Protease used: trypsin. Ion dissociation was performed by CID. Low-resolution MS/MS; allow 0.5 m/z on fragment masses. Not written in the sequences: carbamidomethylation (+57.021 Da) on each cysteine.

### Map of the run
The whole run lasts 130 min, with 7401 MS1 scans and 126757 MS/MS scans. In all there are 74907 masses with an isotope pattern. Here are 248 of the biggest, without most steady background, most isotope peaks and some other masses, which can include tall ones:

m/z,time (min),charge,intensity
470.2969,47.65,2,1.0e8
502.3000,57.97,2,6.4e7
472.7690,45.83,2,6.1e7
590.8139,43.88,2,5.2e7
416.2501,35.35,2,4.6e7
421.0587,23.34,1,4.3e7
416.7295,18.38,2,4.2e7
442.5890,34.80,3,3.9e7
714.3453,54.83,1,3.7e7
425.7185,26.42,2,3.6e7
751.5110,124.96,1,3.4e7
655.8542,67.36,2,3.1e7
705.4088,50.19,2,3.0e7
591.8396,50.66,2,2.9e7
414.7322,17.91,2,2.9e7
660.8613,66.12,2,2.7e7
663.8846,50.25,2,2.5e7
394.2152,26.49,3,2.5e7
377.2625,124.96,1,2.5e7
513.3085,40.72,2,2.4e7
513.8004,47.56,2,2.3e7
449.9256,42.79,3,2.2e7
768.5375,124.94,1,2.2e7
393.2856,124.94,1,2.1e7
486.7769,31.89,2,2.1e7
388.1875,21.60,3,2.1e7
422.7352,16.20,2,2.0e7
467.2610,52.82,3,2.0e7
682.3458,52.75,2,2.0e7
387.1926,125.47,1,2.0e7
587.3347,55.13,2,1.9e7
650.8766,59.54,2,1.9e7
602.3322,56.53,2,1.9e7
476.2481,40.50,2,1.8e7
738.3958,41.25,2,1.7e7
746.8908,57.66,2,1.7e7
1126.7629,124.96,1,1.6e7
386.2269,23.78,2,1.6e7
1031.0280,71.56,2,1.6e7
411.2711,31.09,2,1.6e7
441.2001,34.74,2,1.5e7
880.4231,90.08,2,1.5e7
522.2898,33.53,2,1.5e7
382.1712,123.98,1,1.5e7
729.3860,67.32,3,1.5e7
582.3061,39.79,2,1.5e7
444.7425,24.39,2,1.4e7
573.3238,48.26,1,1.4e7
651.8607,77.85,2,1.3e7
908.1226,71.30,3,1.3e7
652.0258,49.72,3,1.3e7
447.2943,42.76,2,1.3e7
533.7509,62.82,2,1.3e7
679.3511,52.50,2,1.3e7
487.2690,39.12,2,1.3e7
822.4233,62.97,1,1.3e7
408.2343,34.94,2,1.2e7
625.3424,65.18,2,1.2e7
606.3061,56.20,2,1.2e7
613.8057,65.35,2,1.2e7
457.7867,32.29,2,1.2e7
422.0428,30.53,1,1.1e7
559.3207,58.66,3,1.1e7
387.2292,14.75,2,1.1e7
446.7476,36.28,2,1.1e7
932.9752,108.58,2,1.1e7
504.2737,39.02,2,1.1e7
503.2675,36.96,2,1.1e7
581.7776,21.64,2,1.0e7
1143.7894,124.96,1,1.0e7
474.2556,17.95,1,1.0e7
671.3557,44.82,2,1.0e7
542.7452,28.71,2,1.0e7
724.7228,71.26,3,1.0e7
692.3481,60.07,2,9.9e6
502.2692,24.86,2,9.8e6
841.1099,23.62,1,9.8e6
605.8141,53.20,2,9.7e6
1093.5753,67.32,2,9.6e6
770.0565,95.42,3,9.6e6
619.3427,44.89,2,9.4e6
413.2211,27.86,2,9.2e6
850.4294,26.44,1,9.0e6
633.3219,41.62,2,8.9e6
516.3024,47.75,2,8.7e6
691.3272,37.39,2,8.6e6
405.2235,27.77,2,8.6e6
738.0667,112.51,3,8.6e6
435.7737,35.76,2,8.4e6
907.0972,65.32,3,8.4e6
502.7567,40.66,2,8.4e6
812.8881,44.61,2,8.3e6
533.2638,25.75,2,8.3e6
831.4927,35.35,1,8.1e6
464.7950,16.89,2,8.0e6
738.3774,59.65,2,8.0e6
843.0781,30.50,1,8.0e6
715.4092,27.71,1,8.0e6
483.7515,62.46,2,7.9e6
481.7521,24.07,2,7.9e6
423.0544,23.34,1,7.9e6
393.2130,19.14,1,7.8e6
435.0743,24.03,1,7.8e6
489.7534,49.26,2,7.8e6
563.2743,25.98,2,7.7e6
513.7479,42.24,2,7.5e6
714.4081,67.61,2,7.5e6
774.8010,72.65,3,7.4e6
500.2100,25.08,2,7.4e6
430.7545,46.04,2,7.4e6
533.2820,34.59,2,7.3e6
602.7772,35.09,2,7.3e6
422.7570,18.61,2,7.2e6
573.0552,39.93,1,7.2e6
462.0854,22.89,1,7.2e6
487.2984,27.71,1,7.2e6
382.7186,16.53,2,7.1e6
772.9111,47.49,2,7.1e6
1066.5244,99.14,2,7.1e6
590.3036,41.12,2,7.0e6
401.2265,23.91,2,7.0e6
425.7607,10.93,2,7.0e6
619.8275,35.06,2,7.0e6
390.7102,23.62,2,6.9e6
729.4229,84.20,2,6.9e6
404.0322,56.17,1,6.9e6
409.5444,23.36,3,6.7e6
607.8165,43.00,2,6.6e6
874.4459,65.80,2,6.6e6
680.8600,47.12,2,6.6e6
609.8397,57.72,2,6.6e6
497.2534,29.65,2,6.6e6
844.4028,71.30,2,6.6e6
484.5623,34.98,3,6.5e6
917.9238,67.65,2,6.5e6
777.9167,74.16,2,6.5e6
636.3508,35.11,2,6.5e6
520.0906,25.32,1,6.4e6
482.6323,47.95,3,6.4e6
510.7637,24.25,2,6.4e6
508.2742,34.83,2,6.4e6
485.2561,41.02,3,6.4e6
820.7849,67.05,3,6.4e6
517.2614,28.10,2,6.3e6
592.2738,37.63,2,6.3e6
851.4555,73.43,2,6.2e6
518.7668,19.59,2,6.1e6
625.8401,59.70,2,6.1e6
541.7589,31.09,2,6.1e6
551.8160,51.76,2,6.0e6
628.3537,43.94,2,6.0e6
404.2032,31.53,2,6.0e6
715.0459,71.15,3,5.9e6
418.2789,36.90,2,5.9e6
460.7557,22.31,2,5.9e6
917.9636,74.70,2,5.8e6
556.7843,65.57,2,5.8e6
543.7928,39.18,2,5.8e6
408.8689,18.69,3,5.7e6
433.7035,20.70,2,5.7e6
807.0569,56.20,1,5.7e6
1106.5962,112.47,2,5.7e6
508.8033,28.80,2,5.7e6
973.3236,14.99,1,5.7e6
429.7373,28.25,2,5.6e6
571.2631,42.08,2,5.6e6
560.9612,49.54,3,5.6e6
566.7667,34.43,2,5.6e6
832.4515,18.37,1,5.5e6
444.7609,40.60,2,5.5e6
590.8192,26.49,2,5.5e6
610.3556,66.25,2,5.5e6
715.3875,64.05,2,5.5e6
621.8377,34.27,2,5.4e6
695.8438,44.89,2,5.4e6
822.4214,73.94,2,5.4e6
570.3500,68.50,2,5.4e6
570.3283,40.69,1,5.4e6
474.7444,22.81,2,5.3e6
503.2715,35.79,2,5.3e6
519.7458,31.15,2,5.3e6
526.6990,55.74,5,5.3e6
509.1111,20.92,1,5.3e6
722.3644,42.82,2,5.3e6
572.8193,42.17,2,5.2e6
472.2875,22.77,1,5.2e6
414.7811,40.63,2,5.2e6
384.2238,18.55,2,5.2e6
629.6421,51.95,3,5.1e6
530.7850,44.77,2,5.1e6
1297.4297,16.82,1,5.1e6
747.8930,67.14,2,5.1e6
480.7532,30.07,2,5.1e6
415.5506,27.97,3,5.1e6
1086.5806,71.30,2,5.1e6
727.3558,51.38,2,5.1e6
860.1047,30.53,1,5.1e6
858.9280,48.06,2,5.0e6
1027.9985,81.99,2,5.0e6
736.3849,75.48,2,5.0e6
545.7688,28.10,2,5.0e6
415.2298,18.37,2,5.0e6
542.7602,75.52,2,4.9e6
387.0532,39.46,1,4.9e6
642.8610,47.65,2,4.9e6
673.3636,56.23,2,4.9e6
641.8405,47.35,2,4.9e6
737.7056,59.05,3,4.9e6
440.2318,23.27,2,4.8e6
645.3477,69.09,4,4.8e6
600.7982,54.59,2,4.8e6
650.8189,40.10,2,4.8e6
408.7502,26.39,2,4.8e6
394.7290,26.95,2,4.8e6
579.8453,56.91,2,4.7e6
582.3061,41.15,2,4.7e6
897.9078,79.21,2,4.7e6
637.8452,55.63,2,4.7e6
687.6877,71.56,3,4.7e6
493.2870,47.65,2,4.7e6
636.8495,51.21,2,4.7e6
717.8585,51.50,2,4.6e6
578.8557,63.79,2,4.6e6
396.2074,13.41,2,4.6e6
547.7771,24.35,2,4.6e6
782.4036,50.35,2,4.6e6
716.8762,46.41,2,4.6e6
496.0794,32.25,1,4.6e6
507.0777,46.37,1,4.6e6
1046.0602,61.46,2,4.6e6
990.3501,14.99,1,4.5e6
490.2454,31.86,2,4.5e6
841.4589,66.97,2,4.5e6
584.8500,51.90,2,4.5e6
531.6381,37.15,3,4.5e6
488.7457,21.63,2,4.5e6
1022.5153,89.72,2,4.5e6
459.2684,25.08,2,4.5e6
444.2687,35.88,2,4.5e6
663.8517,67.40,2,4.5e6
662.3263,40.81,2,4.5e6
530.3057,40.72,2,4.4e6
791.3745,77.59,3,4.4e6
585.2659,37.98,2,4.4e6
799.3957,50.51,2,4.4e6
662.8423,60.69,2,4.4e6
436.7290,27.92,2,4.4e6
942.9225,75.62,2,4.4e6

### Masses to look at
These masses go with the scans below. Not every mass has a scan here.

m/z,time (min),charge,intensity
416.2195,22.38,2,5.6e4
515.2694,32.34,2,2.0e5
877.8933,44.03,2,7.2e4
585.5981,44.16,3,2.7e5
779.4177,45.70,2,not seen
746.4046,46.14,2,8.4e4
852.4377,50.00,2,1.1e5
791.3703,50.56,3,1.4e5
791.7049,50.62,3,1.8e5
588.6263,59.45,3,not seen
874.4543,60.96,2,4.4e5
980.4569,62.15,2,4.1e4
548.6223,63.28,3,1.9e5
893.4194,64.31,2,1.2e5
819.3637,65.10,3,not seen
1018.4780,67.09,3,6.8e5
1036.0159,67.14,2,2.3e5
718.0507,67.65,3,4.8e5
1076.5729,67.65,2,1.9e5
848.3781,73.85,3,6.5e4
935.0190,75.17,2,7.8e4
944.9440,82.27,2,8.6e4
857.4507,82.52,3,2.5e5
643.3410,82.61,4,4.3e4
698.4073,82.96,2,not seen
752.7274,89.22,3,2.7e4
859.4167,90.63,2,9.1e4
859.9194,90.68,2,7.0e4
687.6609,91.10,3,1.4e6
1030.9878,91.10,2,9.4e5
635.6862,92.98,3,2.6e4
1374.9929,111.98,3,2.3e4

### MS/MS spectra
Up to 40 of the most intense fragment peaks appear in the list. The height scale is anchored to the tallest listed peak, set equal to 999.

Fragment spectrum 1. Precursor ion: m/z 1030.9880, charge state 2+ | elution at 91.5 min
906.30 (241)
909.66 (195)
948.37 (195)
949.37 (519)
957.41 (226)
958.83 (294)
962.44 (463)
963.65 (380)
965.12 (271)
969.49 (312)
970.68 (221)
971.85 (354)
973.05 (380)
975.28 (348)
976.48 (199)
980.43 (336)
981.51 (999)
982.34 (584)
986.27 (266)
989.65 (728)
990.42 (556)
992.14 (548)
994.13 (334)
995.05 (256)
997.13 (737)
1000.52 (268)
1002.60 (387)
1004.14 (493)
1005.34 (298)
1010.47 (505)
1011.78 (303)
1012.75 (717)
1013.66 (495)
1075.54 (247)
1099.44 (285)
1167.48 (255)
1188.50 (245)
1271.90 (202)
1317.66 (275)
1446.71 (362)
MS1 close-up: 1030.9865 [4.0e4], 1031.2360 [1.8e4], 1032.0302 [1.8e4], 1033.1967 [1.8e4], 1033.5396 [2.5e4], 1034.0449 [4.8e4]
Proposed sequence: LGCGQVEELIEEAEDELK, 0.90
Fragment ions:
962.44  y8
986.27  b9
1075.54  y9
1099.44  b10
1188.50  y10
1317.66  y11
1446.71  y12

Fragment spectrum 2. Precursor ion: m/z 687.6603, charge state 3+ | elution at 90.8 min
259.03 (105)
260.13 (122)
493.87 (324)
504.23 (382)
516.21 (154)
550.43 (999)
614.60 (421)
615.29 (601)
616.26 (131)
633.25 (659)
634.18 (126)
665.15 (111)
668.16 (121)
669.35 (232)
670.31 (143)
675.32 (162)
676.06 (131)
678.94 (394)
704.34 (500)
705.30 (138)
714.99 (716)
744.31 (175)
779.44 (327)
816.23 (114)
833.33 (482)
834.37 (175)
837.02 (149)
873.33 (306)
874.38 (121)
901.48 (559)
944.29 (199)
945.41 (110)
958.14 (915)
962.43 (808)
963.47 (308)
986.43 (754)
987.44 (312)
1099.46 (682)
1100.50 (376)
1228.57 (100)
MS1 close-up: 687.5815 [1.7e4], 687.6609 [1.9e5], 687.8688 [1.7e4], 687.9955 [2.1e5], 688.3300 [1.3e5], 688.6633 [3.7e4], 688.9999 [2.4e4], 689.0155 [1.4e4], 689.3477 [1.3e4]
Same neutral mass as scan 1, in a different charge state. The peaks in common include scan 1's b9, b10 and y8.
Proposed sequence: LGCGQVEELIEEAEDELK, 0.99
Fragment ions:
260.13  y2
493.87  b9^2
504.23  y4
516.21  b5
550.43  b10^2
614.60  b11^2
615.29  b6
633.25  y5
634.18  y5 iso1
704.34  y6
705.30  y6 iso1
714.99  b13^2
744.31  b7
779.44  b14^2
816.23  y7-17
833.33  y7
834.37  y7 iso1
837.02  b15^2
873.33  b8
874.38  b8 iso1
901.48  b16^2
944.29  y8-18
958.14  b17^2
962.43  y8
963.47  y8 iso1
986.43  b9
987.44  b9 iso1
1099.46  b10
1100.50  b10 iso1
1228.57  b11

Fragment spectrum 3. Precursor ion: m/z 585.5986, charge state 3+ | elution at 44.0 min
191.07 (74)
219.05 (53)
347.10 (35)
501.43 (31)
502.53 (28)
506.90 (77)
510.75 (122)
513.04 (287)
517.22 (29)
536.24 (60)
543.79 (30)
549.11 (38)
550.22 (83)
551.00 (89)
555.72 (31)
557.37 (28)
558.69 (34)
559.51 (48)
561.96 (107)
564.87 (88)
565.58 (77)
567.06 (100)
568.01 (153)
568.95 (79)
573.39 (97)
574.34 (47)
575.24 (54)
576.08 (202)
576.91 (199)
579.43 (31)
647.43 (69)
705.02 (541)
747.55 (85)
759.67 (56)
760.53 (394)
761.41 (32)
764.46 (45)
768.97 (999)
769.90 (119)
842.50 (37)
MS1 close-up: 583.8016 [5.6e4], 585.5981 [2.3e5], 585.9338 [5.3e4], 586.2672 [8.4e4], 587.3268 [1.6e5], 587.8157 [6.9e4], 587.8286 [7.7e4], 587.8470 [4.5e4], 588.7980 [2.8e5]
Proposed sequence: AFQDCINHYGSDISK, 0.99
Fragment ions:
191.07  a2
219.05  b2
510.75  y9^2
513.04  y13^3
561.96  y14^3
567.06  y10^2 or b9-17^2
575.24  b9^2
705.02  y12^2 or b12^2
768.97  y13^2
842.50  y14^2

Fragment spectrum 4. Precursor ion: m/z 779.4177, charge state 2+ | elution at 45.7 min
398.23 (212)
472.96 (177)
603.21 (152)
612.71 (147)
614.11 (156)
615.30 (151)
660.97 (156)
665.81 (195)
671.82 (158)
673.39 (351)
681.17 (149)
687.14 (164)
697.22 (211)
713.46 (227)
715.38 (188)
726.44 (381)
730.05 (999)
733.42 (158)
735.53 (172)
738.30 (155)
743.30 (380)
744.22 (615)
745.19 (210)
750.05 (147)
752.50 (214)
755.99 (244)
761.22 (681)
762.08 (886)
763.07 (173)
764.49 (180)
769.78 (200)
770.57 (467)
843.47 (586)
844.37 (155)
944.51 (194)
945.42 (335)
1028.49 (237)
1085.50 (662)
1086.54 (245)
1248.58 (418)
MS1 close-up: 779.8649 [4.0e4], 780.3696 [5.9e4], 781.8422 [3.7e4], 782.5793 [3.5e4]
Proposed sequence: VPLYGGGAGLSSTPGPK, 0.99
Fragment ions:
398.23  y4
673.39  y7
715.38  b8
730.05  y16^2
770.57  precursor-18^2
843.47  y9
844.37  y9 iso1
944.51  a11
1028.49  y12
1085.50  y13
1086.54  y13 iso1
1248.58  y14

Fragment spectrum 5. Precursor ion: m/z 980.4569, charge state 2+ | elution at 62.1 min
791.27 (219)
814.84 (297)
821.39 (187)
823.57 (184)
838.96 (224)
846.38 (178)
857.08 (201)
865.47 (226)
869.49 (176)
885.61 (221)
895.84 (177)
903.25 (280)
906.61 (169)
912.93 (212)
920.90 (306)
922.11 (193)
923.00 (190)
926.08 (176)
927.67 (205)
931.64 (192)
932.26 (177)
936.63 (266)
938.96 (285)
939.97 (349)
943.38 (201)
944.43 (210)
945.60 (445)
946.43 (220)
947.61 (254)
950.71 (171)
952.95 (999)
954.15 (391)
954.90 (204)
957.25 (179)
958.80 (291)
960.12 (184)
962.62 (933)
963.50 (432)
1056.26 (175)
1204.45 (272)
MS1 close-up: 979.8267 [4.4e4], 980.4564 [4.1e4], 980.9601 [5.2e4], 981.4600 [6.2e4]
Proposed sequence: WQQVVDFDDHLDDISK, 0.45
Fragment ions:
823.57  y14^2
903.25  b7
1204.45  y10

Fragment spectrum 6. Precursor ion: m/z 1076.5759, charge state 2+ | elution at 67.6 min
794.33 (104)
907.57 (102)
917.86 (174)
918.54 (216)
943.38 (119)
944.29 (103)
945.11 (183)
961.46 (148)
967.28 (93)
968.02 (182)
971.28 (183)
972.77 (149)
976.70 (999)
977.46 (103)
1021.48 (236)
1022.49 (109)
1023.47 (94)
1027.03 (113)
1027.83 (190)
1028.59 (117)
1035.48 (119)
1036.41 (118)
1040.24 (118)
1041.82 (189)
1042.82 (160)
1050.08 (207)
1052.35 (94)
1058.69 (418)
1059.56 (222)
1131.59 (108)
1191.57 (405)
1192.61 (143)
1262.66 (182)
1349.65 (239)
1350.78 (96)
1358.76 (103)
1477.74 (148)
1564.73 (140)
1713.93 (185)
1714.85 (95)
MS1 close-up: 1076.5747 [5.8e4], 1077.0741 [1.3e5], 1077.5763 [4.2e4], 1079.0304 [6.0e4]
Proposed sequence: VTPTYLQSAGLNLQQVYTR, 0.99
Fragment ions:
794.33  y6
907.57  y7
943.38  b9-18
961.46  b9
976.70  y17^2
1021.48  y8
1022.49  y8 iso1
1027.03  y18^2
1131.59  b11
1191.57  y10
1192.61  y10 iso1
1262.66  y11
1349.65  y12
1350.78  y12 iso1
1358.76  b13
1477.74  y13
1713.93  b16
1714.85  b16 iso1

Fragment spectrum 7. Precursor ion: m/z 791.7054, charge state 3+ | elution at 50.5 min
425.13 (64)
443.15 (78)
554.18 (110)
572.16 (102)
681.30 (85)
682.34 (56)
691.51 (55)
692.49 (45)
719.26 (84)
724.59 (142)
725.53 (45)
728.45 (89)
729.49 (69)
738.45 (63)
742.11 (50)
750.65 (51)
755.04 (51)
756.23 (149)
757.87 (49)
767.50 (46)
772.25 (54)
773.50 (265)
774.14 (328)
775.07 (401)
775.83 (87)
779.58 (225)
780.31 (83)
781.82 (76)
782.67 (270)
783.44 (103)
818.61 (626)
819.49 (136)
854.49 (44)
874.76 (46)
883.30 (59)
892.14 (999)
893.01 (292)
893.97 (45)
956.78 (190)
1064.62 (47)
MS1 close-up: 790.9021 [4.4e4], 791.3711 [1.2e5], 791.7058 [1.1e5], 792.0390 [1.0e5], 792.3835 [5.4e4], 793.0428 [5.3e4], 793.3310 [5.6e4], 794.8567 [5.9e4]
Proposed sequence: EDDTEFSTSDGVTELTVKPSSK isolated at M+1, 0.90
Fragment ions:
443.15  b4-18
572.16  b5-18
681.30  y13^2
719.26  b6-18
724.59  y14^2
728.45  y7-18
775.07  y15^2
818.61  y16^2
892.14  y17^2
956.78  y18^2
1064.62  y20^2

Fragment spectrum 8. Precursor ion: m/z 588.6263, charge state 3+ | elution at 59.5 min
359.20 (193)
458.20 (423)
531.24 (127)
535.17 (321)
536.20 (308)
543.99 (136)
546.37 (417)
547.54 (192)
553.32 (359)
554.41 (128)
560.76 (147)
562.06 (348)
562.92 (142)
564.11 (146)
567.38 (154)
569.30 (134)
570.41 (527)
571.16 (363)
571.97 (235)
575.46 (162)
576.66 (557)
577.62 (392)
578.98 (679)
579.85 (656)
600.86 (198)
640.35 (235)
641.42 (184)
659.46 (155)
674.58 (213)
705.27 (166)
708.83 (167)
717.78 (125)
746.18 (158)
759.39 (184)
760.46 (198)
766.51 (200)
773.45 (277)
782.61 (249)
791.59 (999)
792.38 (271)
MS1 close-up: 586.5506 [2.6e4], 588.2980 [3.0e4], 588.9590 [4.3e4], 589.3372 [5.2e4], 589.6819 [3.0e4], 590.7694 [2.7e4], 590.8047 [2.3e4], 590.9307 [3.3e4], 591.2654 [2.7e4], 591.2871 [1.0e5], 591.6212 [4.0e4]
Proposed sequence: SLDTDNSGTITLEELR, 0.90
Fragment ions:
546.37  y4
547.54  y4 iso1
553.32  b11^2
659.46  y5
674.58  y12^2 or b13^2
760.46  y6
782.61  y14^2

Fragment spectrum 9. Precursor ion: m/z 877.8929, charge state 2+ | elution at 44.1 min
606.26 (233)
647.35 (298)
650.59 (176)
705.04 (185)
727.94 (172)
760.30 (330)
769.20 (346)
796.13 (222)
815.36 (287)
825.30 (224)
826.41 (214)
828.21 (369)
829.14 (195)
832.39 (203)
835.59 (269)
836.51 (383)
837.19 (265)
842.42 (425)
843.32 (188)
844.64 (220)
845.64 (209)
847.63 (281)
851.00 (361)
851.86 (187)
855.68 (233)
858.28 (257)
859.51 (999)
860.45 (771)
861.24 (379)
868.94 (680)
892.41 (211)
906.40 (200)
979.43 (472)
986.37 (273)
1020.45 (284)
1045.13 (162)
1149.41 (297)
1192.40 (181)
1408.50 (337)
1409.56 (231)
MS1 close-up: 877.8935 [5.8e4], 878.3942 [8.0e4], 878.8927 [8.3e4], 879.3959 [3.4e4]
Proposed sequence: AFQDCINHYGSDISK, 0.99
Fragment ions:
606.26  y6
647.35  y11^2 or b11^2
705.04  y12^2 or b12^2
769.20  y7
842.42  y14^2
868.94  precursor-18^2
906.40  y8
986.37  b8
1020.45  y9
1149.41  b9
1408.50  y12 or b12

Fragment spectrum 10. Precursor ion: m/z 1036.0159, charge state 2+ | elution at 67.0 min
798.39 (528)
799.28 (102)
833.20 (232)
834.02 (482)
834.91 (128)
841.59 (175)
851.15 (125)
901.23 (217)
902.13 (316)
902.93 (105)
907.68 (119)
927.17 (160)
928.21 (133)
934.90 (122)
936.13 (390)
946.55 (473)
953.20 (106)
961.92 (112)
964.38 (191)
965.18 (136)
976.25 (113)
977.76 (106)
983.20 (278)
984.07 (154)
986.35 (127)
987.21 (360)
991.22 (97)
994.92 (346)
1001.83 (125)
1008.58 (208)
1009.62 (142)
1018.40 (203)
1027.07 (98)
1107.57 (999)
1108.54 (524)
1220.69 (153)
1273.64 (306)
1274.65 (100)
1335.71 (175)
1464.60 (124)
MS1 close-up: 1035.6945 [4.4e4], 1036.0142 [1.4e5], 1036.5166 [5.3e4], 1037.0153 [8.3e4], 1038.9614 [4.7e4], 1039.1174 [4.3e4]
Proposed sequence: SLGYGEEDLPLVSYQSVSK, 0.90
Fragment ions:
798.39  y7
799.28  y7 iso1
907.68  y16^2
936.13  y17^2
964.38  b9
965.18  b9 iso1
1027.07  precursor-18^2
1107.57  y10
1108.54  y10 iso1
1220.69  y11
1273.64  b12
1274.65  b12 iso1
1335.71  y12

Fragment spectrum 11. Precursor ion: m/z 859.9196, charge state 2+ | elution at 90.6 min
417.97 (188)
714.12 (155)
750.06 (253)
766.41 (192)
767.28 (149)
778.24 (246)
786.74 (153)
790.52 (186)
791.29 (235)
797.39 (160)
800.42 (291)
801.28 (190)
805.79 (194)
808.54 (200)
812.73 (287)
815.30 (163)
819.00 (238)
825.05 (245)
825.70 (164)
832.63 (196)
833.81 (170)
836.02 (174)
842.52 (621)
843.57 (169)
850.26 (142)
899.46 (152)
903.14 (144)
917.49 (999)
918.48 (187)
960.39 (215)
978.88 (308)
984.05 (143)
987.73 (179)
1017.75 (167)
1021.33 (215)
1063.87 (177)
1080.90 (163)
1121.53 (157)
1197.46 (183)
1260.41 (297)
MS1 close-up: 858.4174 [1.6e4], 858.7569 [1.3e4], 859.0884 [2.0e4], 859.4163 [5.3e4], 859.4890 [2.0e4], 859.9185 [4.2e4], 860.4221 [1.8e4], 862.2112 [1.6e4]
Proposed sequence: MYYDDLPLWGFIGK isolated at M+1, 0.30; MYYDDLPLWGFLGK isolated at M+1, 0.10
Fragment ions, assuming the first:
850.26  precursor-18^2
917.49  y8
918.48  y8 iso1
1197.46  b9
1260.41  y11

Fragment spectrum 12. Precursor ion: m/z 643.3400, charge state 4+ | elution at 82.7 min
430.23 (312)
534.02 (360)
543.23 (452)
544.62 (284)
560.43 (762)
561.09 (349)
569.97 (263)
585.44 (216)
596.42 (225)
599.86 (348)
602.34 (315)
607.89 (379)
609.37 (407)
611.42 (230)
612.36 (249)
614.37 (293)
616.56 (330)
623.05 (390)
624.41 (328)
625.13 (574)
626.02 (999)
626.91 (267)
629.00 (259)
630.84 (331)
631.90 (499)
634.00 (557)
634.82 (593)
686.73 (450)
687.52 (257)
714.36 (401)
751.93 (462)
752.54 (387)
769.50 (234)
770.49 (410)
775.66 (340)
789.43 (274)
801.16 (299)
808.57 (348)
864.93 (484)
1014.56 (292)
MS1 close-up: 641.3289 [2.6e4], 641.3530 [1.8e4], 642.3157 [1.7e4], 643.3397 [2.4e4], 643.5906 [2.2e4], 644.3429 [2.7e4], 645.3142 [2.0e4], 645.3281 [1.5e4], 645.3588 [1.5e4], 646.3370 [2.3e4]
Proposed sequence: LAALTPGFAGADIANVCNEAALIAAR, 0.90
Fragment ions:
430.23  y4
543.23  y5
596.42  y6-18 or a7
599.86  b13^2
614.37  y6
624.41  b7
686.73  y13^2
801.16  y15^2
864.93  y17^2
1014.56  b21^2

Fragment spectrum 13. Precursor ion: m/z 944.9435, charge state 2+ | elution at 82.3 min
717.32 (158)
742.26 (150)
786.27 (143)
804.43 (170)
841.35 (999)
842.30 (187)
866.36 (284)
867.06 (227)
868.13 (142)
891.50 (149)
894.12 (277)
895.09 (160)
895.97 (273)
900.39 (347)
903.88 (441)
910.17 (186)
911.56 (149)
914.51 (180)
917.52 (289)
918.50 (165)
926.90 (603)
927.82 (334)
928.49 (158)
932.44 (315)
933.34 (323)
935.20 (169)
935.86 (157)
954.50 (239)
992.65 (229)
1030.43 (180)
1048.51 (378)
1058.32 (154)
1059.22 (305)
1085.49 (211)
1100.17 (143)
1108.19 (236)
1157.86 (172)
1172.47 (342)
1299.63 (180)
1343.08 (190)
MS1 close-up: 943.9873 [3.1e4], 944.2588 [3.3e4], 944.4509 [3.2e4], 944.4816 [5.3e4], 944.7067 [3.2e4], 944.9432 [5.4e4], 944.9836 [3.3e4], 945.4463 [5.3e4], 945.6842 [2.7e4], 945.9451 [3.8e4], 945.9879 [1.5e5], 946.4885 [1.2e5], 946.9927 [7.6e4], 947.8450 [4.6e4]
Proposed sequence: GVSSCLLSMLPDGFYDK, 0.90
Fragment ions:
717.32  b7
804.43  b8
841.35  y7
842.30  y7 iso1
867.06  y15^2
935.86  precursor-18^2
954.50  y8
1030.43  b10-18
1048.51  b10
1085.49  y9
1172.47  y10
1299.63  b13-18

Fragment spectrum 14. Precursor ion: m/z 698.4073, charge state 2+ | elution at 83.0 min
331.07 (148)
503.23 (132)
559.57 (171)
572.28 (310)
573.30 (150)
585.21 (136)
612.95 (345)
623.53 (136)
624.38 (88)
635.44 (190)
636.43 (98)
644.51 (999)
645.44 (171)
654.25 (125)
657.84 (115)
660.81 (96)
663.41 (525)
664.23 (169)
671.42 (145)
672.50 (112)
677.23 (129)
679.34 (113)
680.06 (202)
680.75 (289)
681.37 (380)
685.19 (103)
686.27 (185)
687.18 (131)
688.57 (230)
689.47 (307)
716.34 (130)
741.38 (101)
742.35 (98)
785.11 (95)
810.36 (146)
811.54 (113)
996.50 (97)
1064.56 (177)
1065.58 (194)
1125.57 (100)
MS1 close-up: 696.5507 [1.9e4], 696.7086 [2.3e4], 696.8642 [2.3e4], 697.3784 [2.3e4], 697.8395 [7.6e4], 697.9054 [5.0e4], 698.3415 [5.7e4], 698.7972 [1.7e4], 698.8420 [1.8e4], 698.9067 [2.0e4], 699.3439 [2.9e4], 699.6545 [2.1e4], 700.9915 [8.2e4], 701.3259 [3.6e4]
Proposed sequence: DVALWGVPLLPSK isolated at M+1, 0.60
Fragment ions:
331.07  y3
585.21  b5
654.25  y6
741.38  b7
810.36  y8
996.50  y9
1064.56  b10

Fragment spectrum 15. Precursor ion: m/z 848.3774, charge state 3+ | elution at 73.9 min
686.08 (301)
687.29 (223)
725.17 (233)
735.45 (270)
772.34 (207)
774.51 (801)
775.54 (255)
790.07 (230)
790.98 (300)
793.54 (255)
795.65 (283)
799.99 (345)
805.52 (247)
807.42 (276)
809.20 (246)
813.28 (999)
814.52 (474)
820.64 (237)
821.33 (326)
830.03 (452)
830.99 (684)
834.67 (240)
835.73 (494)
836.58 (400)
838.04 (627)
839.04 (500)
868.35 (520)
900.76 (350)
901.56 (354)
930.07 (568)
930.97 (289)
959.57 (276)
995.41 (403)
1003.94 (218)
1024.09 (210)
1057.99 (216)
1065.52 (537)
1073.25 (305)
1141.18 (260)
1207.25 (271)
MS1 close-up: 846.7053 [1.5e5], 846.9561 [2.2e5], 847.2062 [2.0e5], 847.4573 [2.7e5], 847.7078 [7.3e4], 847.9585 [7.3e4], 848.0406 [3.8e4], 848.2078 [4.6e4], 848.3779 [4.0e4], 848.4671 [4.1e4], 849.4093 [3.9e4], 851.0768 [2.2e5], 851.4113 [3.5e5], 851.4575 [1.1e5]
Proposed sequence: TPHANVDPYPDYVDWFEYADK isolated at M+1, 0.85
Fragment ions:
686.08  b12^2
735.45  b13^2
772.34  y6
774.51  y12^2
959.57  b16^2
995.41  b9
1024.09  b17^2
1073.25  y8
1141.18  b19^2
1207.25  b11

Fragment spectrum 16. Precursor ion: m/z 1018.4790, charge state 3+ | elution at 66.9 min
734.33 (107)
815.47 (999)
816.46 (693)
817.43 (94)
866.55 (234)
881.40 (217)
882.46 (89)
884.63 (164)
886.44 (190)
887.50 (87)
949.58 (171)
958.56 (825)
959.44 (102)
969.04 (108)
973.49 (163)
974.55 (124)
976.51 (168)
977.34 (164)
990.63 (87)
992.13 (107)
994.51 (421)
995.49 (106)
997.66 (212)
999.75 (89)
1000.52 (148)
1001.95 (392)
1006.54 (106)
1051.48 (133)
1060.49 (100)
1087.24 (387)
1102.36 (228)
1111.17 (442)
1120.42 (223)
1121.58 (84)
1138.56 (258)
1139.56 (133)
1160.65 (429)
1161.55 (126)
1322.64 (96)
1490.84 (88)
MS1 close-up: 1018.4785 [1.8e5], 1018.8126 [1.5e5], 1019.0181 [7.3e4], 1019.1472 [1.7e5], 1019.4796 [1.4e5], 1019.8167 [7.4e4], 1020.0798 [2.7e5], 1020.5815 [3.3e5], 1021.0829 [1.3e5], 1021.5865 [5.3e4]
Proposed sequence: VLDYGSVFLGSPSPADGDDTSSAPSTGTQPK, 0.90
Fragment ions:
734.33  b7
815.47  y8
866.55  y18^2
881.40  b8
882.46  b8 iso1
886.44  y9
887.50  y9 iso1
949.58  y20-18^2
958.56  y20^2
973.49  y10
974.55  y10 iso1
976.51  b9-18
994.51  b9
995.49  b9 iso1
997.66  b20^2
1001.95  y21^2
1051.48  b10
1060.49  y11
1087.24  y23^2
1111.17  b23-18^2
1138.56  b11
1139.56  b11 iso1
1160.65  y24^2
1161.55  y12
1322.64  b13
1490.84  b15

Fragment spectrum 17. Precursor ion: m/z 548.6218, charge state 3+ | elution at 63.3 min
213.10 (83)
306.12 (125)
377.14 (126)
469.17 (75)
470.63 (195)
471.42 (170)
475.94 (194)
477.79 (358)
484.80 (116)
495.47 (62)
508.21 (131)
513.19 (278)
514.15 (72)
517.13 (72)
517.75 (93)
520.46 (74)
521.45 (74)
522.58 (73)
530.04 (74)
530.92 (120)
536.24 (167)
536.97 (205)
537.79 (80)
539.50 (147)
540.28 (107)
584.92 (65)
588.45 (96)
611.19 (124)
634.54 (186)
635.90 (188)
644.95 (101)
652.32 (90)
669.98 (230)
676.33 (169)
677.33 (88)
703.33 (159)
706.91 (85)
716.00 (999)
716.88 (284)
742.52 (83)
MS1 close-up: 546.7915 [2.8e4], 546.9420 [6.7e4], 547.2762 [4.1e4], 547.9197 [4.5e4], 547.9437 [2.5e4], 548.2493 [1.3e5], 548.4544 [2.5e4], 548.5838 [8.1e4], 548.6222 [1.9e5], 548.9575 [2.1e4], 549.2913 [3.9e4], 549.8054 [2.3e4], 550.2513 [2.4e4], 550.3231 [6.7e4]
Proposed sequence: AANVLAAANTAAEVAMR, 0.99
Fragment ions:
306.12  y2
377.14  y3
469.17  b5
475.94  b11-18^2
484.80  b11^2
517.75  y10^2
520.46  b12^2
584.92  b13^2
588.45  y12^2
634.54  b14^2
635.90  y13-18^2
644.95  y13^2
669.98  b15^2
676.33  y6
677.33  y6 iso1
742.52  y15-18^2

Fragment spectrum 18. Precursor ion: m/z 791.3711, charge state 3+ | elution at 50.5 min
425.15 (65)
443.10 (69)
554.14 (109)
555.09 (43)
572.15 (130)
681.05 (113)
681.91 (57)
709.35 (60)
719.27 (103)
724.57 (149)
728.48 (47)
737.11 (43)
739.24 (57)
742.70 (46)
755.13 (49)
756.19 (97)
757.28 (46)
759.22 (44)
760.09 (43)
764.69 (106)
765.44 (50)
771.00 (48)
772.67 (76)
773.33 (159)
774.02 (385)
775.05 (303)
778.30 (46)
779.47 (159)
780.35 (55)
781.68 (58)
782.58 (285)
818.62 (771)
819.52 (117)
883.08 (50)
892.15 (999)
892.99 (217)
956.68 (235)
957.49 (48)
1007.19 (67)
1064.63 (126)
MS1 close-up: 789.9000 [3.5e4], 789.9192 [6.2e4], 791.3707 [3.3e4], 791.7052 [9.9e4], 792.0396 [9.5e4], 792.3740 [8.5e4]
Proposed sequence: EDDTEFSTSDGVTELTVKPSSK, 0.90
Fragment ions:
443.10  b4-18
572.15  b5-18
681.05  y13^2
719.27  b6-18
724.57  y14^2
728.48  y7-18
737.11  b6
818.62  y16^2
892.15  y17^2
956.68  y18^2
1007.19  y19^2
1064.63  y20^2

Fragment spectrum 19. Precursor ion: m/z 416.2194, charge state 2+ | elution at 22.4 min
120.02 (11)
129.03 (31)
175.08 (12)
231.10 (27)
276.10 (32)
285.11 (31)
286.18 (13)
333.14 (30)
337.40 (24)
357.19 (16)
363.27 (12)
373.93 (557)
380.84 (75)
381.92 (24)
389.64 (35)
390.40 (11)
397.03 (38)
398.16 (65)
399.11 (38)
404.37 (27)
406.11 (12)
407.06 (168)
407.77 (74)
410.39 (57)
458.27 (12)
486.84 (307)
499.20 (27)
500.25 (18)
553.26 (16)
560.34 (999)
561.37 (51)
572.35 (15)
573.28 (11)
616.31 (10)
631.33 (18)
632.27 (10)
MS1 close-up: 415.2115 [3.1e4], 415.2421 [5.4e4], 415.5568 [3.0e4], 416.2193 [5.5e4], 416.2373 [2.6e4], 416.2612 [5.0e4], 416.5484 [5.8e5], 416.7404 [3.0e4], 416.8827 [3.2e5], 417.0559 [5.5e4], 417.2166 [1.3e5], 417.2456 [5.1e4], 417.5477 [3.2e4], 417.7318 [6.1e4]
Proposed sequence: (ac)-ATAAAAGTR, 0.90
Fragment ions:
175.08  y1
276.10  y2
333.14  y3
407.06  precursor-18^2
499.20  b6

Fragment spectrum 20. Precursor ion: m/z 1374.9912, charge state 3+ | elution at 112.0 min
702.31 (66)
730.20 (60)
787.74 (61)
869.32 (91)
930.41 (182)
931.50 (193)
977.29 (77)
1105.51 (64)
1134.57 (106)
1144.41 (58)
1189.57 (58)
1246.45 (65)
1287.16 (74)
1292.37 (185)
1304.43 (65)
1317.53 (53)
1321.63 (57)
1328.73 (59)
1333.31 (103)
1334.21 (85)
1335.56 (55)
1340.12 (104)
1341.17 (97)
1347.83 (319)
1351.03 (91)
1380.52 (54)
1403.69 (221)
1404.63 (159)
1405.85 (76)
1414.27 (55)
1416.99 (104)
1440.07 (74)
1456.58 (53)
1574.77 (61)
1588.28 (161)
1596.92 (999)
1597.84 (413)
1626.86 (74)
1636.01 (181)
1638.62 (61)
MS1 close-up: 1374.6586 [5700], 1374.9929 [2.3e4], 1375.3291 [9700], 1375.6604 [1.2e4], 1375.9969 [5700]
Proposed sequence: EQDEIDTVPDTEAAEIADILSEYGLGPEEYGPVVTSLR isolated at M+2, 0.60
Fragment ions:
730.20  b6
930.41  b8
1304.43  y24^2
1328.73  y12-18
1340.12  y25^2
1351.03  b25-18^2 or b25-17^2
1403.69  y13
1404.63  y13 iso1
1440.07  y27^2

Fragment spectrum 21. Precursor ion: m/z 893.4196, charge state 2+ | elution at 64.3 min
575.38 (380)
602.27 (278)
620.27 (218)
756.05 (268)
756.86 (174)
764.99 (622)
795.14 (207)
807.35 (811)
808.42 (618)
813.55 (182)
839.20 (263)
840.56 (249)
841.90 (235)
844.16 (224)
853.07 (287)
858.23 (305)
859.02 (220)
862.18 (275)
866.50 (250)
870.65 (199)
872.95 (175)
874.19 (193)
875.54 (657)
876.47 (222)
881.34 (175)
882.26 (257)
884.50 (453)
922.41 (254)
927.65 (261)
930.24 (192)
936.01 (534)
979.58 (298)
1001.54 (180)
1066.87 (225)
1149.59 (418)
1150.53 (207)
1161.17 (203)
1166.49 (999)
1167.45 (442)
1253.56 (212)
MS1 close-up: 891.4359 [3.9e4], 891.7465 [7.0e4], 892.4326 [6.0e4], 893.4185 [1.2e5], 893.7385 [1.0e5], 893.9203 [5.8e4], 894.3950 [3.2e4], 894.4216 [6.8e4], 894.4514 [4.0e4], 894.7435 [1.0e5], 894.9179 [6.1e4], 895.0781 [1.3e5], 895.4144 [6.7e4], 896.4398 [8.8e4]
Proposed sequence: AVFASGSPFDPVEYDGK, 0.90
Fragment ions:
602.27  b7-18
620.27  b7
807.35  y7
858.23  y16^2
884.50  precursor-18^2
922.41  y8
979.58  b10
1166.49  y10
1167.45  y10 iso1
1253.56  y11

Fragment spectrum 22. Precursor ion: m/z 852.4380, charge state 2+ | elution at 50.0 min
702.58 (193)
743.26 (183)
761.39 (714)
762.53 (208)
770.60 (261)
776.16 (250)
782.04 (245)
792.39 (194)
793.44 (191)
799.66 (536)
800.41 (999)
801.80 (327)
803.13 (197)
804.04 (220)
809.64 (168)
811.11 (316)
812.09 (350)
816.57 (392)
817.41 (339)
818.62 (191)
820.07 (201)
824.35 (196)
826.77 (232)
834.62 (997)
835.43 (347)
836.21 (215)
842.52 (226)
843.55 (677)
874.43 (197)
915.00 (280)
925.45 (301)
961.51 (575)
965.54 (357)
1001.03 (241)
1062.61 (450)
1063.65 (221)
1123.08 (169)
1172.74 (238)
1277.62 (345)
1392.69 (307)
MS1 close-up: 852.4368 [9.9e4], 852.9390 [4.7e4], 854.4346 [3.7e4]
Proposed sequence: TPLDSQTSLGSEEVIK, 0.90
Fragment ions:
743.26  b7
761.39  y7
762.53  y7 iso1
843.55  precursor-18^2
874.43  y8
925.45  b9-18
961.51  y9
1062.61  y10
1063.65  y10 iso1
1277.62  y12
1392.69  y13

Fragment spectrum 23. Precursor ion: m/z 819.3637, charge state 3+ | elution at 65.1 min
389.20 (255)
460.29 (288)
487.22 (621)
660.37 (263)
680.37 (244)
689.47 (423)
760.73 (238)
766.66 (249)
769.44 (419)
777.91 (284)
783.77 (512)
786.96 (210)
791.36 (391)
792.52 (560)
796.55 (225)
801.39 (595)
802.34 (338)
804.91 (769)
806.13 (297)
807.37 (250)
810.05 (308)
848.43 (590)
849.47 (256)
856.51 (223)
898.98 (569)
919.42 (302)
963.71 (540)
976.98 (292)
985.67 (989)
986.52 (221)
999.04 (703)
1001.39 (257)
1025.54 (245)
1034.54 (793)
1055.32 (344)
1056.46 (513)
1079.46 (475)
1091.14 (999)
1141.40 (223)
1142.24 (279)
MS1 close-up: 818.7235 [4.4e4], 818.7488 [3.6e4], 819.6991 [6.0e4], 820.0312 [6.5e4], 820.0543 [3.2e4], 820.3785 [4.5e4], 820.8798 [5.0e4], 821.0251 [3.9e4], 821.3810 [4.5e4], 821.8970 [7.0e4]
Proposed sequence: GFCHLYDGQEAVCAGMEAAITR, 0.99
Fragment ions:
389.20  y3
460.29  y4
660.37  y6
680.37  b12-18^2
689.47  b12^2
760.73  b13-17^2 or b13-18^2
769.44  b13^2
791.36  y7
804.91  b14^2
848.43  y8
849.47  y8 iso1
898.98  b16^2
919.42  y9
963.71  b17^2
999.04  b18^2
1025.54  b19-18^2
1034.54  b19^2
1079.46  y10
1091.14  b20^2
1141.40  b21^2

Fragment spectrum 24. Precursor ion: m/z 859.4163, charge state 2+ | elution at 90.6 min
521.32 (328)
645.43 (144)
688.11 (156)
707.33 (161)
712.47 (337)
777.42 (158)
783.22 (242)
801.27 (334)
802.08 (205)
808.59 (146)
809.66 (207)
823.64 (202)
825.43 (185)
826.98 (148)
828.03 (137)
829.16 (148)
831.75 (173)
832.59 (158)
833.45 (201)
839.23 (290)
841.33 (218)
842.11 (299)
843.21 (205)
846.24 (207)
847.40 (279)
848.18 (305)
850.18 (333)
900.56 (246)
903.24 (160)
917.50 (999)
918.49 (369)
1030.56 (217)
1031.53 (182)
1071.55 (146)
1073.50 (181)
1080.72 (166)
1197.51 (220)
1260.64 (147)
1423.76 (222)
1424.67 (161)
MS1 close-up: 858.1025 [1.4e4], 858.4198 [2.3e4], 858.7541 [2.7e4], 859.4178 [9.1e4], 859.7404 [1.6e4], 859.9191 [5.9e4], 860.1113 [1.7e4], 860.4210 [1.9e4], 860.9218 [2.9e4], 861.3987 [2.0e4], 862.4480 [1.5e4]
Proposed sequence: MYYDDLPLWGFIGK, 0.50; MYYDDLPLWGFLGK, 0.20; MYYDDLPIWGFIGK, 0.10; MYYDDLPIWGFLGK, 0.10
Fragment ions, assuming the first:
521.32  y5
688.11  b5
707.33  y6
712.47  y12^2
783.22  b6-18
801.27  b6
802.08  b6 iso1
850.18  precursor-18^2
917.50  y8
918.49  y8 iso1
1030.56  y9
1197.51  b9
1260.64  y11
1423.76  y12
1424.67  y12 iso1

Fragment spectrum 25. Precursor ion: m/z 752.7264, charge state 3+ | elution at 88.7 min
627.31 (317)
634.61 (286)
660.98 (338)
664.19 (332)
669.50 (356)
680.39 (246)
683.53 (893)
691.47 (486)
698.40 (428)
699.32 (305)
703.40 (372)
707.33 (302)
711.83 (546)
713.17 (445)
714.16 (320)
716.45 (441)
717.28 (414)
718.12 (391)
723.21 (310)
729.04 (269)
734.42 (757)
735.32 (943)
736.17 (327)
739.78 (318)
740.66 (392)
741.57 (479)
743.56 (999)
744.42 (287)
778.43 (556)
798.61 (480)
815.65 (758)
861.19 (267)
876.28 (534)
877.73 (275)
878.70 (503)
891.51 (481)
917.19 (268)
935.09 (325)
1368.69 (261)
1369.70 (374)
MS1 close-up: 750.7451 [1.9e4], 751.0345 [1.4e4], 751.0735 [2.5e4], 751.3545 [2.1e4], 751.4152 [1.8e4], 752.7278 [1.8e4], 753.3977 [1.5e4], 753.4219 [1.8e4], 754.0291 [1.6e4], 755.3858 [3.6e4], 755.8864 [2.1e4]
Proposed sequence: VNQEGVAYYNNLINYLLQK, 0.90
Fragment ions:
627.31  b6
664.19  y5
680.39  b7-18
683.53  b12^2
698.40  b7 or y11^2
739.78  b13^2
778.43  y6
815.65  y13^2
861.19  b8
878.70  b15^2
891.51  y7
935.09  b16^2

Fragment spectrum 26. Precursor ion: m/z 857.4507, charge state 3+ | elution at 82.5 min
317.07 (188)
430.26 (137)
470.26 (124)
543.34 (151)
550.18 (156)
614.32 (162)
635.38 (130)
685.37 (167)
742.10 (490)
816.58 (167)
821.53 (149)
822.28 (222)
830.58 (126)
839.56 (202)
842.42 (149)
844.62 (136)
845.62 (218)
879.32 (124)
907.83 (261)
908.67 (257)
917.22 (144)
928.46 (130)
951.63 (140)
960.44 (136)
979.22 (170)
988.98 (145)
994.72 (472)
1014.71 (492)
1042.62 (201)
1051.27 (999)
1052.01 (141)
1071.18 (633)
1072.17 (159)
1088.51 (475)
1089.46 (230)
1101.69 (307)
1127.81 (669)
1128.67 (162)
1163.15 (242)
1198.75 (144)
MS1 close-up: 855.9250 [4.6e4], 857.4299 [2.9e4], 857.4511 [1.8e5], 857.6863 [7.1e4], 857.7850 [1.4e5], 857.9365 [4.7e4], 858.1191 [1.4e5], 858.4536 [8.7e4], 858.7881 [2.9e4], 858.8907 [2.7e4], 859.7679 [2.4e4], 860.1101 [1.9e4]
Same neutral mass as scan 12, in a different charge state and at about the same time. Shared peaks include scan 12's b21^2, y4, y5 and y6.
Proposed sequence: LAALTPGFAGADIANVCNEAALIAAR, 0.90
Fragment ions:
317.07  y3
430.26  y4
470.26  b5
543.34  y5
614.32  y6
635.38  b14^2
685.37  y7
742.10  b16^2
822.28  b17^2
842.42  b9
879.32  b18^2
928.46  y9
979.22  b20^2
1014.71  b21^2
1051.27  y21^2
1071.18  b22^2
1088.51  y10
1089.46  y10 iso1
1101.69  y22^2
1127.81  b23^2
1163.15  b24^2
1198.75  b25^2

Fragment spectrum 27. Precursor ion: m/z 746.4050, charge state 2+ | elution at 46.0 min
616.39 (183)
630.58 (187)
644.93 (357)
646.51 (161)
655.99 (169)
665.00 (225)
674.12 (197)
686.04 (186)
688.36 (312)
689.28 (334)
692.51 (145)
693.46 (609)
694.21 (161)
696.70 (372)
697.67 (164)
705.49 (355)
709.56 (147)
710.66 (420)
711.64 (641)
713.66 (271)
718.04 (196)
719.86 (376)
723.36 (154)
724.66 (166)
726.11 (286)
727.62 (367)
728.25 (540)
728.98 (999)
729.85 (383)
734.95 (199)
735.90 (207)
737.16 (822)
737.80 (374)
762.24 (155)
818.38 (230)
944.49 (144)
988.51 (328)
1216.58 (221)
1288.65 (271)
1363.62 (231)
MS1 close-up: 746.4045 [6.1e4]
Proposed sequence: KFVEGIEETVGVGK, 0.90
Fragment ions:
644.93  b12^2
689.28  y7
737.16  precursor-18^2
818.38  y8
988.51  y10
1216.58  y12
1288.65  b12
1363.62  y13

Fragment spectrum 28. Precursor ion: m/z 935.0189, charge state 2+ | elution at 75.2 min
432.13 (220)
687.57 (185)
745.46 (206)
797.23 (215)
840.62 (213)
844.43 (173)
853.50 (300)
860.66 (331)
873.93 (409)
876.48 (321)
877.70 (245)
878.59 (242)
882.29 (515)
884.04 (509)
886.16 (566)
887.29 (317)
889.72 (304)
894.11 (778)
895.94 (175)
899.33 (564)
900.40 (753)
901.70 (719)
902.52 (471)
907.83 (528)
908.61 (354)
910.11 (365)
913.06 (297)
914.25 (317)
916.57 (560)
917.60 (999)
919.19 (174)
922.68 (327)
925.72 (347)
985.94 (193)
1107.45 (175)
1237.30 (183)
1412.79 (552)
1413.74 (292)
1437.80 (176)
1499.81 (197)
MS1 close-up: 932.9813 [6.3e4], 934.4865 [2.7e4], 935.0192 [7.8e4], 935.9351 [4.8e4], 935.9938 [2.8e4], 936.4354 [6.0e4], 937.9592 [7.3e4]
Proposed sequence: LGGAASPSELVAALSLPTSK, 0.90
Fragment ions:
432.13  y4
745.46  y7
925.72  precursor-18^2
1412.79  y14
1413.74  y14 iso1
1437.80  b16
1499.81  y15

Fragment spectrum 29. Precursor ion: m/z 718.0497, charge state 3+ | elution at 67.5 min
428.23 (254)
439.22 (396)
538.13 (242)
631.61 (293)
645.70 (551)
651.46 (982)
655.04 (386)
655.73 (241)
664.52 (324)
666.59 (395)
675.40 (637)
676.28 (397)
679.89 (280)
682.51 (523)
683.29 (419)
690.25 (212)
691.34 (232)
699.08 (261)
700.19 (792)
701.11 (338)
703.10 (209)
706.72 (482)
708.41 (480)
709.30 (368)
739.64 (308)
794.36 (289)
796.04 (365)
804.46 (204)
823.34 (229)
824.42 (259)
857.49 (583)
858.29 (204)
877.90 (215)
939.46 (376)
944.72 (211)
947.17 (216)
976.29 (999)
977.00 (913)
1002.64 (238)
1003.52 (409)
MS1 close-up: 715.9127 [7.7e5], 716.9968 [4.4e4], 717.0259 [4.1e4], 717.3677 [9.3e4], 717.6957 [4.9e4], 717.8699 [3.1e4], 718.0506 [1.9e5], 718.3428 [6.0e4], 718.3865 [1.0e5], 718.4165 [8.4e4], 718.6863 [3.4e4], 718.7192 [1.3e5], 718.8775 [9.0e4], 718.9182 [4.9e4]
Proposed sequence: VTPTYLQSAGLNLQQVYTR, 0.99
Fragment ions:
439.22  y3
538.13  y4
666.59  y5 or y12-18^2
675.40  b6 or y12^2
679.89  b13^2
739.64  y13^2
794.36  y6
796.04  y14^2
857.49  b16^2
877.90  y15^2
939.46  b17^2
977.00  y17^2

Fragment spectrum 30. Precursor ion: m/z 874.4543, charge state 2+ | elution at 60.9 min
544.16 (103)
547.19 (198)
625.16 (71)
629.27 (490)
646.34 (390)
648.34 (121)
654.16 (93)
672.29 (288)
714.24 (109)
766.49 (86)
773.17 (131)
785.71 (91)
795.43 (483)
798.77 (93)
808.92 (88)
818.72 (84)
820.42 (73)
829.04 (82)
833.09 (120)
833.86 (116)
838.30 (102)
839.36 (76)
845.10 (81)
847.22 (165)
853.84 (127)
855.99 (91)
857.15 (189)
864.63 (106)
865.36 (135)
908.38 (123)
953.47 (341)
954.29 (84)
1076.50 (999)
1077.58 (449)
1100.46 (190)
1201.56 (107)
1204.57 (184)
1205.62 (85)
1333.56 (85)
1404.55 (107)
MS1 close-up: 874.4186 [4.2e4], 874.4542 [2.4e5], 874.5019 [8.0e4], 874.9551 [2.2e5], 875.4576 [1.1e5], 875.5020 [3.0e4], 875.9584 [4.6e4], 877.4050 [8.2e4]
Proposed sequence: MLVAEQPAIFTGSEVR, 0.99
Fragment ions:
544.16  b5
547.19  y5
648.34  y6
672.29  b6
795.43  y7
808.92  y15^2
865.36  precursor-18^2
908.38  y8
953.47  b9
954.29  b9 iso1
1076.50  y10
1077.58  y10 iso1
1100.46  b10
1201.56  b11
1204.57  y11
1205.62  y11 iso1
1333.56  y12
1404.55  y13

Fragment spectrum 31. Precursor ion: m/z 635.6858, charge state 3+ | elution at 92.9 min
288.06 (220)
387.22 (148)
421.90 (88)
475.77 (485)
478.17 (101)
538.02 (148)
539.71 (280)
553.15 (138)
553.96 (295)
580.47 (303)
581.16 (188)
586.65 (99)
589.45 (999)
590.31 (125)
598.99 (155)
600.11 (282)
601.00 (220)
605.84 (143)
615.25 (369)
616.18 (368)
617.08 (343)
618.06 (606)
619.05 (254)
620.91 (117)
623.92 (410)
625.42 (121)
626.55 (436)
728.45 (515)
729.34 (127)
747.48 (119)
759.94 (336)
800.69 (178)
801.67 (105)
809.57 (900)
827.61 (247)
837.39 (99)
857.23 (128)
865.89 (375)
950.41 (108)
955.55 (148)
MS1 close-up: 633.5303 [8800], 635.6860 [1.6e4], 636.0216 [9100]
Proposed sequence: QPDAPQEALQVLDIVLR, 0.85; QPDAPQEAIQVLDIVLR, 0.15
Fragment ions, assuming the first:
288.06  y2
387.22  y3
475.77  b9^2
478.17  y8^2
539.71  b10^2
580.47  b11-18^2
589.45  b11^2
615.25  y5
728.45  y6
729.34  y6 iso1
747.48  y13^2
759.94  b14^2
809.57  b15^2
827.61  y7
837.39  b8
865.89  b16^2
950.41  b9
955.55  y8

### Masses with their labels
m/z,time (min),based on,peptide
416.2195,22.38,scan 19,(ac)-ATAAAAGTR
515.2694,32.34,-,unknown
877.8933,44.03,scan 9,AFQDCINHYGSDISK
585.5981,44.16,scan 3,AFQDCINHYGSDISK
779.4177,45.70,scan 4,VPLYGGGAGLSSTPGPK
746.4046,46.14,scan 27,KFVEGIEETVGVGK
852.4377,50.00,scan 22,TPLDSQTSLGSEEVIK
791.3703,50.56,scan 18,EDDTEFSTSDGVTELTVKPSSK
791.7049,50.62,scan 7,EDDTEFSTSDGVTELTVKPSSK isolated at M+1
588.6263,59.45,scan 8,SLDTDNSGTITLEELR
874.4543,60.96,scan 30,MLVAEQPAIFTGSEVR
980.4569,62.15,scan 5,WQQVVDFDDHLDDISK (only a guess)
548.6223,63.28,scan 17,AANVLAAANTAAEVAMR
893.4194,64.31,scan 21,AVFASGSPFDPVEYDGK
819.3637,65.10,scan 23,GFCHLYDGQEAVCAGMEAAITR
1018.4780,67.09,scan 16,VLDYGSVFLGSPSPADGDDTSSAPSTGTQPK
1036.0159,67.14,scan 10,SLGYGEEDLPLVSYQSVSK
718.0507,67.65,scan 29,VTPTYLQSAGLNLQQVYTR
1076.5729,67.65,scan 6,VTPTYLQSAGLNLQQVYTR
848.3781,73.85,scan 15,TPHANVDPYPDYVDWFEYADK isolated at M+1
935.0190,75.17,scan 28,LGGAASPSELVAALSLPTSK
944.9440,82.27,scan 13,GVSSCLLSMLPDGFYDK
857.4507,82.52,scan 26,LAALTPGFAGADIANVCNEAALIAAR
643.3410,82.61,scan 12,LAALTPGFAGADIANVCNEAALIAAR
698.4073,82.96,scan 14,DVALWGVPLLPSK isolated at M+1 (uncertain)
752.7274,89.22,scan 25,VNQEGVAYYNNLINYLLQK
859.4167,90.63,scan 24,MYYDDLPLWGFIGK (I or L uncertain)
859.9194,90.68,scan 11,MYYDDLPLWGFIGK isolated at M+1 (only a guess)
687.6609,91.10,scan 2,LGCGQVEELIEEAEDELK
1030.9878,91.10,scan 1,LGCGQVEELIEEAEDELK
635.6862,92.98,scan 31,QPDAPQEALQVLDIVLR
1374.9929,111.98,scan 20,EQDEIDTVPDTEAAEIADILSEYGLGPEEYGPVVTSLR isolated at M+2 (uncertain)